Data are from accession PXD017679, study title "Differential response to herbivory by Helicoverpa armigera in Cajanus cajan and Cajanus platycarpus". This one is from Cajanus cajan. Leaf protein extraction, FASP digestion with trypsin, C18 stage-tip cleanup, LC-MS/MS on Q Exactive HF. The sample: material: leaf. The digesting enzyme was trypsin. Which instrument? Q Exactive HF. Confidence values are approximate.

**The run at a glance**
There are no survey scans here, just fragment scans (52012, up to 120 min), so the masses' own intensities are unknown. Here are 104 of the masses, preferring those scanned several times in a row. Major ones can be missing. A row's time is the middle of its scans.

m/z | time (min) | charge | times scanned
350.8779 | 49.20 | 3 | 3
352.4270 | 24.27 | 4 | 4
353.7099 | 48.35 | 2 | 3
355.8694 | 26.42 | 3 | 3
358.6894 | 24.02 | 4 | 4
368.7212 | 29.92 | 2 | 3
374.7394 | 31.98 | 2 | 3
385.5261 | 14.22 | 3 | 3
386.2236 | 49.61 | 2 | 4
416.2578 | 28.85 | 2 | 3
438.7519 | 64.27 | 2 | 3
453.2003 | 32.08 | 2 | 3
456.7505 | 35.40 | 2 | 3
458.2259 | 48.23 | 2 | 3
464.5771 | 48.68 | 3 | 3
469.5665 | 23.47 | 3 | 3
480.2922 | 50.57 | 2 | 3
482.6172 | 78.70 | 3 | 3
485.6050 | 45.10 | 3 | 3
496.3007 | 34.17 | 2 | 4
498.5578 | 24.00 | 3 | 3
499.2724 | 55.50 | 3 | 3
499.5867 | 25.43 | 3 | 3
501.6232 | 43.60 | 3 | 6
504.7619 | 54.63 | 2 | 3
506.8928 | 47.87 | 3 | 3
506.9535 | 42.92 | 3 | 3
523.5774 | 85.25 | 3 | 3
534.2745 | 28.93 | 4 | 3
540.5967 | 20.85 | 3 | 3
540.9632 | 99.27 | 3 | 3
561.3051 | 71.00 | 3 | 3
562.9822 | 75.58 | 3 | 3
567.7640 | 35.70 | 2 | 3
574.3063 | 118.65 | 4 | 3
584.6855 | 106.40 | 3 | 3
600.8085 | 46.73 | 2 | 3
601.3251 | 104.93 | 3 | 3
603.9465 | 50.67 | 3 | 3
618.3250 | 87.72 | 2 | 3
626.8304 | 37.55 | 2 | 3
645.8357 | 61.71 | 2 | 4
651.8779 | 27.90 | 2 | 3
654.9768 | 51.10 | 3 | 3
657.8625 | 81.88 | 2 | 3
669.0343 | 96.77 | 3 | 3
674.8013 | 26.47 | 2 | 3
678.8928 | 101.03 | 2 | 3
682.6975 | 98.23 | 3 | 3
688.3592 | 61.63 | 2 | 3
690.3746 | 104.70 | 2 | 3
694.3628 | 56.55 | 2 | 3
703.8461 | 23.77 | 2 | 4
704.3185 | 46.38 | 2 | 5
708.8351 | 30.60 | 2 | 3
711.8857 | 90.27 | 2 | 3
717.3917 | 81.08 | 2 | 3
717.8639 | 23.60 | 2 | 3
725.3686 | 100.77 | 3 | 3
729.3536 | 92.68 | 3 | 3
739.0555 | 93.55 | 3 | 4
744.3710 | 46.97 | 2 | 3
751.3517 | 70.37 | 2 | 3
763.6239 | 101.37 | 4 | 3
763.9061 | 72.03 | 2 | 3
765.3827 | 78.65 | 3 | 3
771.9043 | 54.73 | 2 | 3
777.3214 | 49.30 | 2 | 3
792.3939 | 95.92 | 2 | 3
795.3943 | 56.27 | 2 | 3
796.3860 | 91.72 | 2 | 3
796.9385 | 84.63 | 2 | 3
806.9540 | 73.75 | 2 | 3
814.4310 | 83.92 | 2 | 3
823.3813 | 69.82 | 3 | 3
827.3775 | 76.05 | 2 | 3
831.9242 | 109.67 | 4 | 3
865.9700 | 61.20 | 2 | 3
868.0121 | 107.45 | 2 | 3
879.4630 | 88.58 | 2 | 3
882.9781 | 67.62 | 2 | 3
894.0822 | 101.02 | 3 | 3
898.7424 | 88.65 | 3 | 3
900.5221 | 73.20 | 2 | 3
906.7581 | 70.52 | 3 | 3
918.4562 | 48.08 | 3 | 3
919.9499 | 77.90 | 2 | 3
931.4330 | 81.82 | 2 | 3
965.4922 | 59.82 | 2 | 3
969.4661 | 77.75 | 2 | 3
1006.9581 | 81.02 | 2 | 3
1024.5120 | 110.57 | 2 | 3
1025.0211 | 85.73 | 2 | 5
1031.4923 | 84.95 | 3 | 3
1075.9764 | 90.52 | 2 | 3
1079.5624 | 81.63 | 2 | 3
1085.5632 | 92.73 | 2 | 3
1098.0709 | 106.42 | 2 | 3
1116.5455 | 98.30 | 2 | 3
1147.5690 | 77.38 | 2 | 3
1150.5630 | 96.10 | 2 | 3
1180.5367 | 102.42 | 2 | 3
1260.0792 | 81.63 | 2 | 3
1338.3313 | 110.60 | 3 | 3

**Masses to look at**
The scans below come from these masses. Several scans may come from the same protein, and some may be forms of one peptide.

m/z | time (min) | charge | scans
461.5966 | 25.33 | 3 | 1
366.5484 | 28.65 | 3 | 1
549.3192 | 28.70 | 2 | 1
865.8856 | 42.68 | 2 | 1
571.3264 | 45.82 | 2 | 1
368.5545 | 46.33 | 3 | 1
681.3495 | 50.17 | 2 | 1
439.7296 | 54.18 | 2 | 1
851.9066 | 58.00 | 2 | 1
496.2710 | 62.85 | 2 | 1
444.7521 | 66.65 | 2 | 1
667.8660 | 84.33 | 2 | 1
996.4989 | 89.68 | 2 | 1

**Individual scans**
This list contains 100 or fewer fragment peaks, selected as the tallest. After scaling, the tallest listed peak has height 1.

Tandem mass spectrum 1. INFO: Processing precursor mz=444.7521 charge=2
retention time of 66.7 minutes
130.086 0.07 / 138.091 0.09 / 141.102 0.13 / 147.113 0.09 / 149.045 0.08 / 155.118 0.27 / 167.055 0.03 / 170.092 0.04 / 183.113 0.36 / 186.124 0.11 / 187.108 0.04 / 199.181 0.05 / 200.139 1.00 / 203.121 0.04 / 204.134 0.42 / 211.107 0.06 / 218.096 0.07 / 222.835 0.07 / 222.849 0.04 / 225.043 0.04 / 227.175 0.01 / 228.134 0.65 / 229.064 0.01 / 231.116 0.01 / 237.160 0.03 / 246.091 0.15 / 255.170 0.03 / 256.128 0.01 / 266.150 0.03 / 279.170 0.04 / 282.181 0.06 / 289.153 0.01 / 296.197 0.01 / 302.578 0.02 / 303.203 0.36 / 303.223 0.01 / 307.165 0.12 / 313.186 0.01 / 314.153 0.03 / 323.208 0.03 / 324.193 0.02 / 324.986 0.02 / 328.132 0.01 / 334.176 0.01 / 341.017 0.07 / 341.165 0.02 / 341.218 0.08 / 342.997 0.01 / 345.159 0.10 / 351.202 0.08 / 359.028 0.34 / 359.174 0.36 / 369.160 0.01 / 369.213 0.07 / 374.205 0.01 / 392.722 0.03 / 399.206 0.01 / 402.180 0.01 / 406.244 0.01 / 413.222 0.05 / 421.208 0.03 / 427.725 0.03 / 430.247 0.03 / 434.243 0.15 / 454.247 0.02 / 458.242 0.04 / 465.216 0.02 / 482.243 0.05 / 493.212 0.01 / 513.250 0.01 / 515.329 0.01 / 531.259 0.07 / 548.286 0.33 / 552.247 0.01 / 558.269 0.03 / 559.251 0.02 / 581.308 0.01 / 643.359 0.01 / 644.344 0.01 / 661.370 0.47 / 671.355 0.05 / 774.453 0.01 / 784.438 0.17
Matched peaks: 130.09: y(1)-NH3; 147.11: y(1); 200.14: a(2); 211.11: b(2)-NH3; 228.13: b(2); 323.21: b(3)-H2O; 324.19: b(3)-NH3; 341.22: b(3); 402.18: int(LC[Carbamidomethyl]GA); 531.26: y(5)-NH3; 548.29: y(5); 643.36: a(6); 644.34: y(6)-NH3; 661.37: y(6); 671.36: b(6); 774.45: y(7)
Top hit: NLLLC[Carbamidomethyl]GAK
Conf.: fair, 75%
Protein: Reverse transcriptase zinc-binding domain-containing protein (KK1_001289, A0A151SJR4), if the peptide is right

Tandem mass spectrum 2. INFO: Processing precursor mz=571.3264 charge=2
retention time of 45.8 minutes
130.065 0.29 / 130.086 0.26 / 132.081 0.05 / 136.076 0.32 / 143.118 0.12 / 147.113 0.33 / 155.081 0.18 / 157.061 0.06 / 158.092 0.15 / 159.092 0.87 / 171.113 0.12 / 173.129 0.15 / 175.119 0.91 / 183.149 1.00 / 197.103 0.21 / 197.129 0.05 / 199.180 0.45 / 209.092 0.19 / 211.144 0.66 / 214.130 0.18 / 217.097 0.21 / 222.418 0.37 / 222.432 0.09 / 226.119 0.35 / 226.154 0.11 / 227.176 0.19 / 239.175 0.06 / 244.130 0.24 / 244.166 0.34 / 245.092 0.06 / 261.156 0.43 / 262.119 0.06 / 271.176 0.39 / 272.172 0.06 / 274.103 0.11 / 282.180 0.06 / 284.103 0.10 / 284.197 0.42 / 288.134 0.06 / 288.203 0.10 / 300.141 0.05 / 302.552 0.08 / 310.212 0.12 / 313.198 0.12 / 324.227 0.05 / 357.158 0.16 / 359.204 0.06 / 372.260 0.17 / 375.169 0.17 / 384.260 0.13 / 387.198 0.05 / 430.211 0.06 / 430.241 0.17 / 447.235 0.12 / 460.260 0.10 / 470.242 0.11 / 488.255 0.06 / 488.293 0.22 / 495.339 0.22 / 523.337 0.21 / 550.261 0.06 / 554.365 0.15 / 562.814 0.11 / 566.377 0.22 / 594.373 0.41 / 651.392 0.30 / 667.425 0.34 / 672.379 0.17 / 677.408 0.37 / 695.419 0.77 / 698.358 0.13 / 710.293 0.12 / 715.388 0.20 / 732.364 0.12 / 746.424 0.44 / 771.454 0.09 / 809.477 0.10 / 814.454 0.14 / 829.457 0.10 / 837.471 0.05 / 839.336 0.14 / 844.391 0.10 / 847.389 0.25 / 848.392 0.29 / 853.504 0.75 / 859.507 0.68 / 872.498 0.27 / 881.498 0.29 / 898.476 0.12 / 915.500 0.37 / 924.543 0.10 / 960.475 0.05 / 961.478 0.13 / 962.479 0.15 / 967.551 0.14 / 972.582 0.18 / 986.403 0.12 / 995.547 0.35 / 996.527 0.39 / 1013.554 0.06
Matched peaks: 130.09: y(1)-NH3; 147.11: y(1); 159.09: immonium W; 197.10: b(2)-NH3; 214.13: b(2); 244.13: y(2)-NH3; 261.16: y(2); 282.18: int(PIA); 310.21: int(VPI); 313.20: b(3); 430.21: y(3)-NH3; 447.24: y(3); 495.34: a(5); 523.34: b(5); 562.81: parent-NH3^2+; 566.38: a(6); 594.37: b(6); 667.43: a(7); 677.41: b(7)-H2O; 695.42: b(7); 829.46: y(7); 853.50: a(8); 881.50: b(8); 967.55: a(9); 995.55: b(9)
Top hit: GRVPIATWNK
Conf.: firm, 99%
Protein: Laforin (KK1_044828, A0A151QVA7)

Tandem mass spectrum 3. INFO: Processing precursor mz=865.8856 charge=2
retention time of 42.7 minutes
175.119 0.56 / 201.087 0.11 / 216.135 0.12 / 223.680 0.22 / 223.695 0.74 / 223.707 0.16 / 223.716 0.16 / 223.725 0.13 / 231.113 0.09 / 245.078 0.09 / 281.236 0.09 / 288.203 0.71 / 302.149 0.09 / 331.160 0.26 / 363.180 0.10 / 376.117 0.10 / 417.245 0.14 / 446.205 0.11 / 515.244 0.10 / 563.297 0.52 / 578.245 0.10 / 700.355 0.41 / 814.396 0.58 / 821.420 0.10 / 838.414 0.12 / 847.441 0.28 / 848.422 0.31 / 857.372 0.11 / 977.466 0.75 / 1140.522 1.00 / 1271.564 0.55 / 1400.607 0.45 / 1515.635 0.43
Matched peaks: 175.12: y(1); 216.14: b(2); 245.08: int(DE); 331.16: b(3); 363.18: y(3); 376.12: int(DEM); 563.30: y(5); 700.36: y(6); 814.40: y(7); 857.37: parent-NH3^2+; 977.47: y(8); 1140.52: y(9); 1271.56: y(10); 1400.61: y(11); 1515.64: y(12)
Top hit: SKDEMYYNHSLGMR
Conf.: firm, 99%
Protein: Laforin (KK1_044828, A0A151QVA7)

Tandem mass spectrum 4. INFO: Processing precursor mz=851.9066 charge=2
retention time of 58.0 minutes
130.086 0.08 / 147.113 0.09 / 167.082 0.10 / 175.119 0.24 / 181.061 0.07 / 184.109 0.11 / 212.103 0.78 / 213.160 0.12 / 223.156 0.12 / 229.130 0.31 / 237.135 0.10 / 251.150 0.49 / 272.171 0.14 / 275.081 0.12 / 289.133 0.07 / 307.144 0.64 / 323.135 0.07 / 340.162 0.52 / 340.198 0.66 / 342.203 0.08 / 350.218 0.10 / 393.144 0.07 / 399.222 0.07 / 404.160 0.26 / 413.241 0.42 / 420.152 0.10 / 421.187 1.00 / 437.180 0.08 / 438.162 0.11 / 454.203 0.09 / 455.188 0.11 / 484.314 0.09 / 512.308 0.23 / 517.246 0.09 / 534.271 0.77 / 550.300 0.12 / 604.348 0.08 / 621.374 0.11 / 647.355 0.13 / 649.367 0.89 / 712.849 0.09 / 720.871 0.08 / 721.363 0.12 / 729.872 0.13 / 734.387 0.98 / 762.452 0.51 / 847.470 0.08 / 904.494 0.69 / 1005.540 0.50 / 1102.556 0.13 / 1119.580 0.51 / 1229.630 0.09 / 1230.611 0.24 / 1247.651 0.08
Matched peaks: 130.09: y(1)-NH3; 147.11: y(1); 184.11: int(PN-CO); 212.10: int(PN); 275.08: int(NC[Carbamidomethyl]); 289.13: y(2)-H2O; 307.14: y(2); 340.16: int(PNQ); 404.16: y(3)-NH3; 421.19: y(3); 438.16: b(4)-H2O; 454.20: int(PNQN); 455.19: int(DPNQ); 517.25: y(4)-NH3; 534.27: y(4); 647.36: y(5); 720.87: y(13)-H2O^2+; 721.36: y(13)-NH3^2+; 729.87: y(13)^2+; 734.39: y(6); 847.47: y(7); 904.49: y(8); 1005.54: y(9); 1102.56: y(10)-NH3; 1119.58: y(10); 1229.63: y(11)-H2O; 1230.61: y(11)-NH3; 1247.65: y(11)
Top hit: EDPNQNTGISILNC[Carbamidomethyl]K
Conf.: tentative, 50%
Lower-ranked matches: EDPNQNTGISIINC[Carbamidomethyl]K (tentative, 50%)
Mass alone cannot separate the I and L versions.
Protein: Pectinesterase (KK1_006907, A0A151U4L2)

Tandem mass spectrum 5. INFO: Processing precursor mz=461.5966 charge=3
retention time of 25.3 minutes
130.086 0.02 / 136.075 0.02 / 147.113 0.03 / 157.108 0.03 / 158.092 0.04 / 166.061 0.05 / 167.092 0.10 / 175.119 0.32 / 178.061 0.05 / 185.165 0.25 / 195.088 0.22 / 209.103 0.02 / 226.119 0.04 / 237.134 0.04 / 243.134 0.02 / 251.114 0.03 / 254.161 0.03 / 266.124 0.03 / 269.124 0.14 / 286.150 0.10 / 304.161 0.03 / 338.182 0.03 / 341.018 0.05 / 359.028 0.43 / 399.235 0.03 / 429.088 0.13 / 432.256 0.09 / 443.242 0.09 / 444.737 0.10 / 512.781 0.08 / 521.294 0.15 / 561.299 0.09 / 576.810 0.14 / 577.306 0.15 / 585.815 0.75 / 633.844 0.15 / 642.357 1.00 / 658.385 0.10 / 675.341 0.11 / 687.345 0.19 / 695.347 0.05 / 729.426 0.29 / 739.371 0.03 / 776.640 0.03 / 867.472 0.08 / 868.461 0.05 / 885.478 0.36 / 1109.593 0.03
Matched peaks: 157.11: y(1)-H2O; 158.09: y(1)-NH3; 175.12: y(1); 185.17: a(2); 243.13: int(IE); 254.16: int(RP); 286.15: y(2)-H2O; 304.16: y(2); 399.24: int(IER); 432.26: y(3); 443.24: y(7)^2+; 512.78: y(8)-NH3^2+; 521.29: y(8)^2+; 561.30: y(4); 576.81: y(9)-H2O^2+; 577.31: y(9)-NH3^2+; 585.82: y(9)^2+; 633.84: y(10)-NH3^2+; 642.36: y(10)^2+; 675.34: y(5); 867.47: y(7)-H2O; 885.48: y(7)
Top hit: VIERPLNEKER
Conf.: firm, 99%
Protein: Laforin (KK1_044828, A0A151QVA7)

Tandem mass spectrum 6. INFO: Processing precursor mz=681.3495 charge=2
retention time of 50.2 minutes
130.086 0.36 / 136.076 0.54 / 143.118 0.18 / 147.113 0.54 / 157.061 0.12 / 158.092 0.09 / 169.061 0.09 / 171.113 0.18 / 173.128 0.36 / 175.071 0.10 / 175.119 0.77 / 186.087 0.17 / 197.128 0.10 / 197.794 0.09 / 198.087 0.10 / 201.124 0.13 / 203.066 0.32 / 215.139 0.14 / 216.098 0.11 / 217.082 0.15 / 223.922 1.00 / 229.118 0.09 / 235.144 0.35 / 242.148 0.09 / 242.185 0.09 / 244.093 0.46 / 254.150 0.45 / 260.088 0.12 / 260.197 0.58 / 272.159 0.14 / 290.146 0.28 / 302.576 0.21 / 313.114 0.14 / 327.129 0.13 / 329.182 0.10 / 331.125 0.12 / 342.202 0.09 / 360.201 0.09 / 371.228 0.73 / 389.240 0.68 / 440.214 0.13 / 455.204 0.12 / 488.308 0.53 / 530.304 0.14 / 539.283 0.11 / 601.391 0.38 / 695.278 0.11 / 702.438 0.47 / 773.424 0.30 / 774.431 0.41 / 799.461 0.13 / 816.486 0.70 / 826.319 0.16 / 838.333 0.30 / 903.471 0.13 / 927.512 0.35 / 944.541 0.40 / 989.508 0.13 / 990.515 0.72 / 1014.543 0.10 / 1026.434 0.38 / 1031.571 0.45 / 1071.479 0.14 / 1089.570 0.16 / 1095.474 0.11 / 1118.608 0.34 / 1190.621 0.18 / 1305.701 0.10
Matched peaks: 130.09: y(1)-NH3; 147.11: y(1); 157.06: int(SS-H2O); 175.07: int(SS); 197.13: int(TL-H2O); 201.12: int(VE-CO); 203.07: int(DS); 215.14: int(TL); 216.10: a(3); 229.12: int(VE); 242.19: y(2)-H2O; 244.09: b(3); 260.09: int(GDS); 260.20: y(2); 313.11: b(4)-H2O; 329.18: int(NTL); 331.13: b(4); 342.20: int(LVE); 371.23: y(3)-H2O; 389.24: y(3); 488.31: y(4); 601.39: y(5); 702.44: y(6); 799.46: y(7)-NH3; 816.49: y(7); 927.51: y(8)-NH3; 944.54: y(8); 1014.54: y(9)-NH3; 1031.57: y(9); 1118.61: y(10)
Top hit: AGDSSQNTLVEIK
Conf.: firm, 99%
Protein: Laforin (KK1_044828, A0A151QVA7)

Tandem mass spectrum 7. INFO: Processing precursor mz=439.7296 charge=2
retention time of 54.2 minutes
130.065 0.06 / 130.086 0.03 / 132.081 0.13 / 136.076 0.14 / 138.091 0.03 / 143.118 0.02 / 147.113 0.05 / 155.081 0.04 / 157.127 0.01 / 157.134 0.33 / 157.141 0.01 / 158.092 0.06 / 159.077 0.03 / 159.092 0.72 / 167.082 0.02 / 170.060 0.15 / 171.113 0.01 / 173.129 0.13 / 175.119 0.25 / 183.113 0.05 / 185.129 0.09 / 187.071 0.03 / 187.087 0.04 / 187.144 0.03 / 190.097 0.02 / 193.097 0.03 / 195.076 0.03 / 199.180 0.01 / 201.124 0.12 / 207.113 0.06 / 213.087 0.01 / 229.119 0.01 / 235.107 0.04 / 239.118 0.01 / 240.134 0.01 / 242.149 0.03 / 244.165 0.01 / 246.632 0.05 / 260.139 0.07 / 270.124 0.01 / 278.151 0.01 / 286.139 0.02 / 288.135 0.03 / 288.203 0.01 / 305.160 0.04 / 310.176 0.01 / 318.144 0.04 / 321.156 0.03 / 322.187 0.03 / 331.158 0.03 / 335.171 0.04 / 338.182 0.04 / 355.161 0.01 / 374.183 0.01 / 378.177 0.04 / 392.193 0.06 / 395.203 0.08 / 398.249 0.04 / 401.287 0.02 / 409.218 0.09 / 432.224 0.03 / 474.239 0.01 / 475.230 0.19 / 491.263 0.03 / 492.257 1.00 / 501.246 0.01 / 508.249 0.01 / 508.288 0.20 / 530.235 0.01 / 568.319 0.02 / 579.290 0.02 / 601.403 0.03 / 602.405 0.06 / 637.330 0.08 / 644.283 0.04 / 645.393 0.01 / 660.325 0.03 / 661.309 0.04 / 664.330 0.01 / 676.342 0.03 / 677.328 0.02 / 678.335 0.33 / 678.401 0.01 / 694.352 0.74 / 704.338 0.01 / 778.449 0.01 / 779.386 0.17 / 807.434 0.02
Matched peaks: 136.08: immonium Y; 155.08: int(PG); 158.09: y(1)-NH3; 159.09: immonium W; 173.13: a(2); 175.12: y(1); 183.11: b(2)-H2O; 201.12: b(2); 246.63: y(4)^2+; 260.14: int(TW-CO); 270.12: int(TW-H2O); 288.14: int(TW); 318.14: int(PGY); 321.16: y(2)-NH3; 331.16: y(5)-NH3^2+; 338.18: y(2); 378.18: y(3)-NH3; 395.20: y(3); 475.23: y(4)-NH3; 492.26: y(4); 661.31: y(5)-NH3; 676.34: a(6); 678.34: y(5); 704.34: b(6); 779.39: y(6)
Top hit: VTWPGYR
Conf.: firm, 99%
Protein: Pectinesterase (KK1_006907, A0A151U4L2)

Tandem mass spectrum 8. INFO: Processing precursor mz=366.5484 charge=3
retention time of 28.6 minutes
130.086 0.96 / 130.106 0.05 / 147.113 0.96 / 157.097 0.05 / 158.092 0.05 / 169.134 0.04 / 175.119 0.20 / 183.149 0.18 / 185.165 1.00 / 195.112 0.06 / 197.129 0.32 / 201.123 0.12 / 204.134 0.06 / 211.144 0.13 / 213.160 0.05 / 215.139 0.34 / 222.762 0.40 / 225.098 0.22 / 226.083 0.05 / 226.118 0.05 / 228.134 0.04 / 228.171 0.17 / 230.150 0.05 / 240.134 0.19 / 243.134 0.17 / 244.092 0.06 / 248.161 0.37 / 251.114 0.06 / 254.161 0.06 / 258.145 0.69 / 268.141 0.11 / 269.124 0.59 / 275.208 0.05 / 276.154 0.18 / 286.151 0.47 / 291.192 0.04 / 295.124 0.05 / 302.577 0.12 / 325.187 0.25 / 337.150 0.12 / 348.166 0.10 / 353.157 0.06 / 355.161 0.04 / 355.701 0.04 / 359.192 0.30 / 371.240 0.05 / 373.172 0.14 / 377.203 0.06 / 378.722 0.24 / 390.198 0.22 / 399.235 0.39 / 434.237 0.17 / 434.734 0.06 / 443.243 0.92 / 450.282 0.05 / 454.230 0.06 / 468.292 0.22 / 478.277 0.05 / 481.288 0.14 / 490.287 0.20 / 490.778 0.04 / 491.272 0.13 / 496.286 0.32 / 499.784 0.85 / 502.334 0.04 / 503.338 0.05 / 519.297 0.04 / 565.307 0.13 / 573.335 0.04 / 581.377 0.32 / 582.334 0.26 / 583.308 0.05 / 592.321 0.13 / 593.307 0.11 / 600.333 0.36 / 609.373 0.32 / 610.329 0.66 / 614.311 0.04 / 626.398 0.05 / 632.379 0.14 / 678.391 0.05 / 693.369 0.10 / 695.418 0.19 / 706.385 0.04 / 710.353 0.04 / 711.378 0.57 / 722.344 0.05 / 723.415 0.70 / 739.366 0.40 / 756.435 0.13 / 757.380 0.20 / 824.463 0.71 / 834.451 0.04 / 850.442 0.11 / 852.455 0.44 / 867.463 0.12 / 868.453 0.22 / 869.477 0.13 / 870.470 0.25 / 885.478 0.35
Relative to scan 5, this peptide measures about 285.14 Da lighter. Shifted by that mass, divided by the ion's charge: that scan's y(3) to 147.11 (y(1) here), y(4) to 276.15 (y(2) here), y(5) to 390.20 (y(3) here), y(7) to 600.33 (y(5) here), y(8)^2+ to 378.72 (y(6)^2+ here).
Matched peaks: 130.09: y(1)-NH3; 147.11: y(1); 185.17: a(2); 213.16: b(2); 258.15: y(2)-H2O; 276.15: y(2); 325.19: int(PLN); 373.17: y(3)-NH3; 378.72: y(6)^2+; 390.20: y(3); 399.24: int(IER); 434.24: y(7)-H2O^2+; 434.73: y(7)-NH3^2+; 443.24: y(7)^2+; 454.23: int(PLNE); 481.29: int(RPLN); 490.78: y(8)-H2O^2+; 491.27: y(8)-NH3^2+; 496.29: int(IERP); 499.78: y(8)^2+; 583.31: y(5)-NH3; 600.33: y(5); 756.44: y(6); 867.46: y(7)-H2O; 868.45: y(7)-NH3; 885.48: y(7)
Top hit: VIERPLNEK
Conf.: firm, 99%
Protein: Laforin (KK1_044828, A0A151QVA7)

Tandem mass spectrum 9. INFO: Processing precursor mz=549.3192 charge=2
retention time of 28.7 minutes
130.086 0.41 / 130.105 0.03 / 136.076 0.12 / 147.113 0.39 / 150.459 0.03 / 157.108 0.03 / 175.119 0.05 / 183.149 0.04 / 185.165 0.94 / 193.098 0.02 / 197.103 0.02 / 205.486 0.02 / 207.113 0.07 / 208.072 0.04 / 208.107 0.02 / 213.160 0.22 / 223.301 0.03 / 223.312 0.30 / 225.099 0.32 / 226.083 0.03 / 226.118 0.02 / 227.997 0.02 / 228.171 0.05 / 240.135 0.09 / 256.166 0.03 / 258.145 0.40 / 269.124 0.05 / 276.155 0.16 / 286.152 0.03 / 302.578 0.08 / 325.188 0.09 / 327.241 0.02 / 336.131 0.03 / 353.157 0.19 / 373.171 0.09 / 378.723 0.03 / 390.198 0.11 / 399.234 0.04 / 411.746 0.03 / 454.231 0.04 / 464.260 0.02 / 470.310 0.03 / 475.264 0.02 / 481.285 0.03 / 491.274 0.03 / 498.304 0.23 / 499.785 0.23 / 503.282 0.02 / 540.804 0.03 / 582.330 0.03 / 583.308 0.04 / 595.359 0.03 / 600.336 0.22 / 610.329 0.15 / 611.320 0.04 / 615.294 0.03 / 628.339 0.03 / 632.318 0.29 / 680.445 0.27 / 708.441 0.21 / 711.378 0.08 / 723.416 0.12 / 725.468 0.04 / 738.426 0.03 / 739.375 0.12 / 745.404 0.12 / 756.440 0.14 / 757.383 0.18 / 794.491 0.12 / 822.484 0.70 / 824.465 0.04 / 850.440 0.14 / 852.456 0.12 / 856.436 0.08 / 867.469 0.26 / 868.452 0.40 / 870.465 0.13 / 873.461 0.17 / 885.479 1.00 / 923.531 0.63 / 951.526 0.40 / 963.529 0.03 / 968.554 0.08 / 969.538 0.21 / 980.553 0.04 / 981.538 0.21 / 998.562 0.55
The same neutral mass as scan 8, at another charge and at about the same time. The peaks in common include scan 8's y(1), y(2), y(3), y(5), y(6), y(6)^2+, y(7) and y(8)^2+.
Matched peaks: 130.09: y(1)-NH3; 147.11: y(1); 185.17: a(2); 213.16: b(2); 258.15: y(2)-H2O; 276.16: y(2); 286.15: int(ER); 325.19: int(PLN); 373.17: y(3)-NH3; 378.72: y(6)^2+; 390.20: y(3); 399.23: int(IER); 411.75: b(7)^2+; 454.23: int(PLNE); 470.31: a(4); 481.29: int(RPLN); 491.27: y(8)-NH3^2+; 498.30: b(4); 499.79: y(8)^2+; 503.28: y(4); 540.80: parent-NH3^2+; 582.33: y(5)-H2O; 583.31: y(5)-NH3; 595.36: b(5); 600.34: y(5); 680.45: a(6); 708.44: b(6); 738.43: y(6)-H2O; 756.44: y(6); 794.49: a(7); 822.48: b(7); 867.47: y(7)-H2O; 868.45: y(7)-NH3; 885.48: y(7); 923.53: a(8); 951.53: b(8); 980.55: y(8)-H2O; 981.54: y(8)-NH3; 998.56: y(8)
Top hit: VIERPLNEK
Conf.: firm, 99%
Protein: Laforin (KK1_044828, A0A151QVA7)

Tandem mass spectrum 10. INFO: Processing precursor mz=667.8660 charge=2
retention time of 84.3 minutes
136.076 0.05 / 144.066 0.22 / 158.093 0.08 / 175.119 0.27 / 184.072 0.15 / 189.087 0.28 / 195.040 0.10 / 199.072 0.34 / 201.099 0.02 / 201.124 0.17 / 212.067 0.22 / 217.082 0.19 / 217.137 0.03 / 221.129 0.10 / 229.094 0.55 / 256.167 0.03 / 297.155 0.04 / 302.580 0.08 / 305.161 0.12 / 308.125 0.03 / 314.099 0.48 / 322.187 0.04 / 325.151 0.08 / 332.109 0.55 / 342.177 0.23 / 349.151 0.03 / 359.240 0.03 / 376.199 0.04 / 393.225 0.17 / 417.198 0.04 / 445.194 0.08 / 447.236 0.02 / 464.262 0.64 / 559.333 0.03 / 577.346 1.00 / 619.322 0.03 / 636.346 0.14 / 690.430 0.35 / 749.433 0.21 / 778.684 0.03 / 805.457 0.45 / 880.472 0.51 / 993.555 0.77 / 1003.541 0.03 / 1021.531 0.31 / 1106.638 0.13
Matched peaks: 136.08: immonium Y; 158.09: y(1)-NH3; 175.12: y(1); 201.10: a(2); 212.07: b(2)-NH3; 229.09: b(2); 325.15: b(3)-NH3; 342.18: b(3); 349.15: int(NYA); 359.24: y(3); 619.32: y(5)-NH3; 636.35: y(5); 749.43: y(6); 880.47: y(7); 993.56: y(8); 1106.64: y(9)
Top hit: NNILMINYAIR
Conf.: firm, 99%
Protein: Laforin (KK1_044828, A0A151QVA7)

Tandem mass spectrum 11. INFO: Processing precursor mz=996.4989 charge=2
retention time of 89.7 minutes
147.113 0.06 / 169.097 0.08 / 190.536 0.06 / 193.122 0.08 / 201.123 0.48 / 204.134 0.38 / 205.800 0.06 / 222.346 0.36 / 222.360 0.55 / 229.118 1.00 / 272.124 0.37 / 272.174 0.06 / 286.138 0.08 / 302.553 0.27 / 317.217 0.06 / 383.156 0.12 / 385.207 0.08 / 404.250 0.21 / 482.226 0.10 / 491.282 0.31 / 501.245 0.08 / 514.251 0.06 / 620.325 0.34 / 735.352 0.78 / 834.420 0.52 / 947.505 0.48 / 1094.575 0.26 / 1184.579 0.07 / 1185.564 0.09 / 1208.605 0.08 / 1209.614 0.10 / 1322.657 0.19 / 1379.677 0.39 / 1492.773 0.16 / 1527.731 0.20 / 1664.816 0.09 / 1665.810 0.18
Matched peaks: 147.11: y(1); 201.12: a(2); 204.13: y(2); 229.12: b(2); 272.12: int(VGD); 286.14: int(EVG); 317.22: y(3); 385.21: b(4); 404.25: y(4); 482.23: b(5)-H2O; 491.28: y(5); 620.33: y(6); 735.35: y(7); 834.42: y(8); 947.51: y(9); 1094.58: y(10); 1208.61: y(11); 1209.61: y(11) isotope; 1322.66: y(12); 1379.68: y(13); 1492.77: y(14); 1664.82: y(16); 1665.81: y(16) isotope
Top hit: VEVGDLGNNFLVDESSLGK
Conf.: firm, 99%
Protein: NEDD8-activating enzyme E1 regulatory subunit (KK1_030044, A0A151S0D3)

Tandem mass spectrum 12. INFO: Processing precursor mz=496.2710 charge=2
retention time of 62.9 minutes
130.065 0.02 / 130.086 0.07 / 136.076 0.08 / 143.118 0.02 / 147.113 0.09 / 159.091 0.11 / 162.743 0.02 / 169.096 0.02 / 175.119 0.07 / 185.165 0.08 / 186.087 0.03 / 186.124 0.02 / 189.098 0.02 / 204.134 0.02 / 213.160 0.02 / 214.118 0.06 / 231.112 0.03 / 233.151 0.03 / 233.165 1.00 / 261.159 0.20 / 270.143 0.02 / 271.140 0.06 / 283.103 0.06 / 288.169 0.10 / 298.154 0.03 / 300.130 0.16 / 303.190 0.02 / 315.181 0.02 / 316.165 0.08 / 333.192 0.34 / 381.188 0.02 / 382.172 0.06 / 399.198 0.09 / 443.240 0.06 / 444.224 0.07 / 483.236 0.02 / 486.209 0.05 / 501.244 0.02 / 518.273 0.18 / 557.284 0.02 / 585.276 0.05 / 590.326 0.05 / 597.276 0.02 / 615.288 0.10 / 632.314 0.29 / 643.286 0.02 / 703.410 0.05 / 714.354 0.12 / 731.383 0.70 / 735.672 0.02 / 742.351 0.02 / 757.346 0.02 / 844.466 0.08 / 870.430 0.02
Matched peaks: 130.09: y(1)-NH3; 147.11: y(1); 159.09: immonium W; 185.17: int(IV-CO); 186.09: int(GQ); 186.12: int(VN-CO); 213.16: int(IV); 214.12: int(VN); 233.17: a(2); 261.16: b(2); 271.14: int(VNG); 300.13: int(NGQ); 315.18: y(2)-H2O; 316.17: y(2)-NH3; 333.19: y(2); 399.20: int(VNGQ); 443.24: y(3)-H2O; 444.22: y(3)-NH3; 486.21: int(NGQW); 501.24: y(4)-NH3; 518.27: y(4); 615.29: y(5)-NH3; 632.31: y(5); 714.35: y(6)-NH3; 731.38: y(6); 844.47: y(7)
Top hit: FIVNGQWK
Conf.: firm, 99%
Protein: Laforin (KK1_044828, A0A151QVA7)

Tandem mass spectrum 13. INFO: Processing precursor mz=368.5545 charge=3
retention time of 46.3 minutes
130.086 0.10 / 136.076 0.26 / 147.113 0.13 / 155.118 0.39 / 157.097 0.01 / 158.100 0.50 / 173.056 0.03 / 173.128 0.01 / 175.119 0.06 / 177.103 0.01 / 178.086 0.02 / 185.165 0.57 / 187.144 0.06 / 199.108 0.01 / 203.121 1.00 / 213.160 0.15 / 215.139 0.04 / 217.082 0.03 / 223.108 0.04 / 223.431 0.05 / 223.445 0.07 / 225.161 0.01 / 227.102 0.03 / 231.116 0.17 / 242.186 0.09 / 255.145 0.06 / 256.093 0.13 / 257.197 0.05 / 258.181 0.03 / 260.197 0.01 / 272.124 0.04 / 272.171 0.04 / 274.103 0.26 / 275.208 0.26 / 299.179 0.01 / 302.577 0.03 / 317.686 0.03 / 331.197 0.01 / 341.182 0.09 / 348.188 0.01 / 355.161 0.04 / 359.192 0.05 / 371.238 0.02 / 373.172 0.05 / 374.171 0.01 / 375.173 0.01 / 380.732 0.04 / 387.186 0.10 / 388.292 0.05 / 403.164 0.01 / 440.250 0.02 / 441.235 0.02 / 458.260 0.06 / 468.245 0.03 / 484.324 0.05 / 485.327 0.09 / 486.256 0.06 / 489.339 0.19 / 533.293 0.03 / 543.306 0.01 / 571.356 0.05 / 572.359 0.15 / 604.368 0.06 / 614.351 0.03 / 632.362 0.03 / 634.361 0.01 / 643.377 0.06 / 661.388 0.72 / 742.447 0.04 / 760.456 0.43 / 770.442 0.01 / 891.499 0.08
Matched peaks: 130.09: y(1)-NH3; 147.11: y(1); 185.17: a(2); 213.16: b(2); 256.09: int(GDT-H2O); 257.20: y(2)-H2O; 258.18: y(2)-NH3; 272.12: int(VGD); 274.10: int(GDT); 275.21: y(2); 331.20: y(6)^2+; 373.17: int(VGDT); 380.73: y(7)^2+; 387.19: int(GDTL); 388.29: y(3); 403.16: int(MVGD); 458.26: int(DTLK); 489.34: y(4); 604.37: y(5); 643.38: y(6)-H2O; 661.39: y(6); 742.45: y(7)-H2O; 760.46: y(7); 891.50: y(8)
Top hit: IVMVGDTLKK
Conf.: firm, 99%
Protein: Laforin (KK1_044828, A0A151QVA7)

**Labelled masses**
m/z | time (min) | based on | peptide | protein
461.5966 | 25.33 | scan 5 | VIERPLNEKER | Laforin (A0A151QVA7)
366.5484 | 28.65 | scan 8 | VIERPLNEK | Laforin (A0A151QVA7)
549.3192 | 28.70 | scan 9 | VIERPLNEK | Laforin (A0A151QVA7)
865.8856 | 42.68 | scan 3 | SKDEMYYNHSLGMR | Laforin (A0A151QVA7)
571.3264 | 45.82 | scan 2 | GRVPIATWNK | Laforin (A0A151QVA7)
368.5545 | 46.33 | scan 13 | IVMVGDTLKK | Laforin (A0A151QVA7)
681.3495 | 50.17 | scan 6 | AGDSSQNTLVEIK | Laforin (A0A151QVA7)
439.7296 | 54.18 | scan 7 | VTWPGYR | Pectinesterase (A0A151U4L2)
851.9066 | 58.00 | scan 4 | EDPNQNTGISILNC[Carbamidomethyl]K (I or L uncertain) | Pectinesterase (A0A151U4L2)
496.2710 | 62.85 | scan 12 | FIVNGQWK | Laforin (A0A151QVA7)
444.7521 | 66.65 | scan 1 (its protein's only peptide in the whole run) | NLLLC[Carbamidomethyl]GAK (uncertain) | Reverse transcriptase zinc-binding domain-containing protein (A0A151SJR4), if the peptide is right (rests on one peptide)
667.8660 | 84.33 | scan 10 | NNILMINYAIR | Laforin (A0A151QVA7)
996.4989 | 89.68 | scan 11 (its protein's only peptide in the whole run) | VEVGDLGNNFLVDESSLGK | NEDD8-activating enzyme E1 regulatory subunit (A0A151S0D3) (rests on one peptide)

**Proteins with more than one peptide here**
- Scans 2, 3, 5, 6, 8, 9, 10, 12 and 13: 8 peptides of Laforin (KK1_044828, A0A151QVA7). These scans cover residues 8-30, 75-84, 173-186, 244-254, 404-411 and 454-464 of its 507 residues.
- Scans 4 and 7: 2 peptides of Pectinesterase (KK1_006907, A0A151U4L2). These scans cover residues 341-355 and 429-435 of its 470 residues.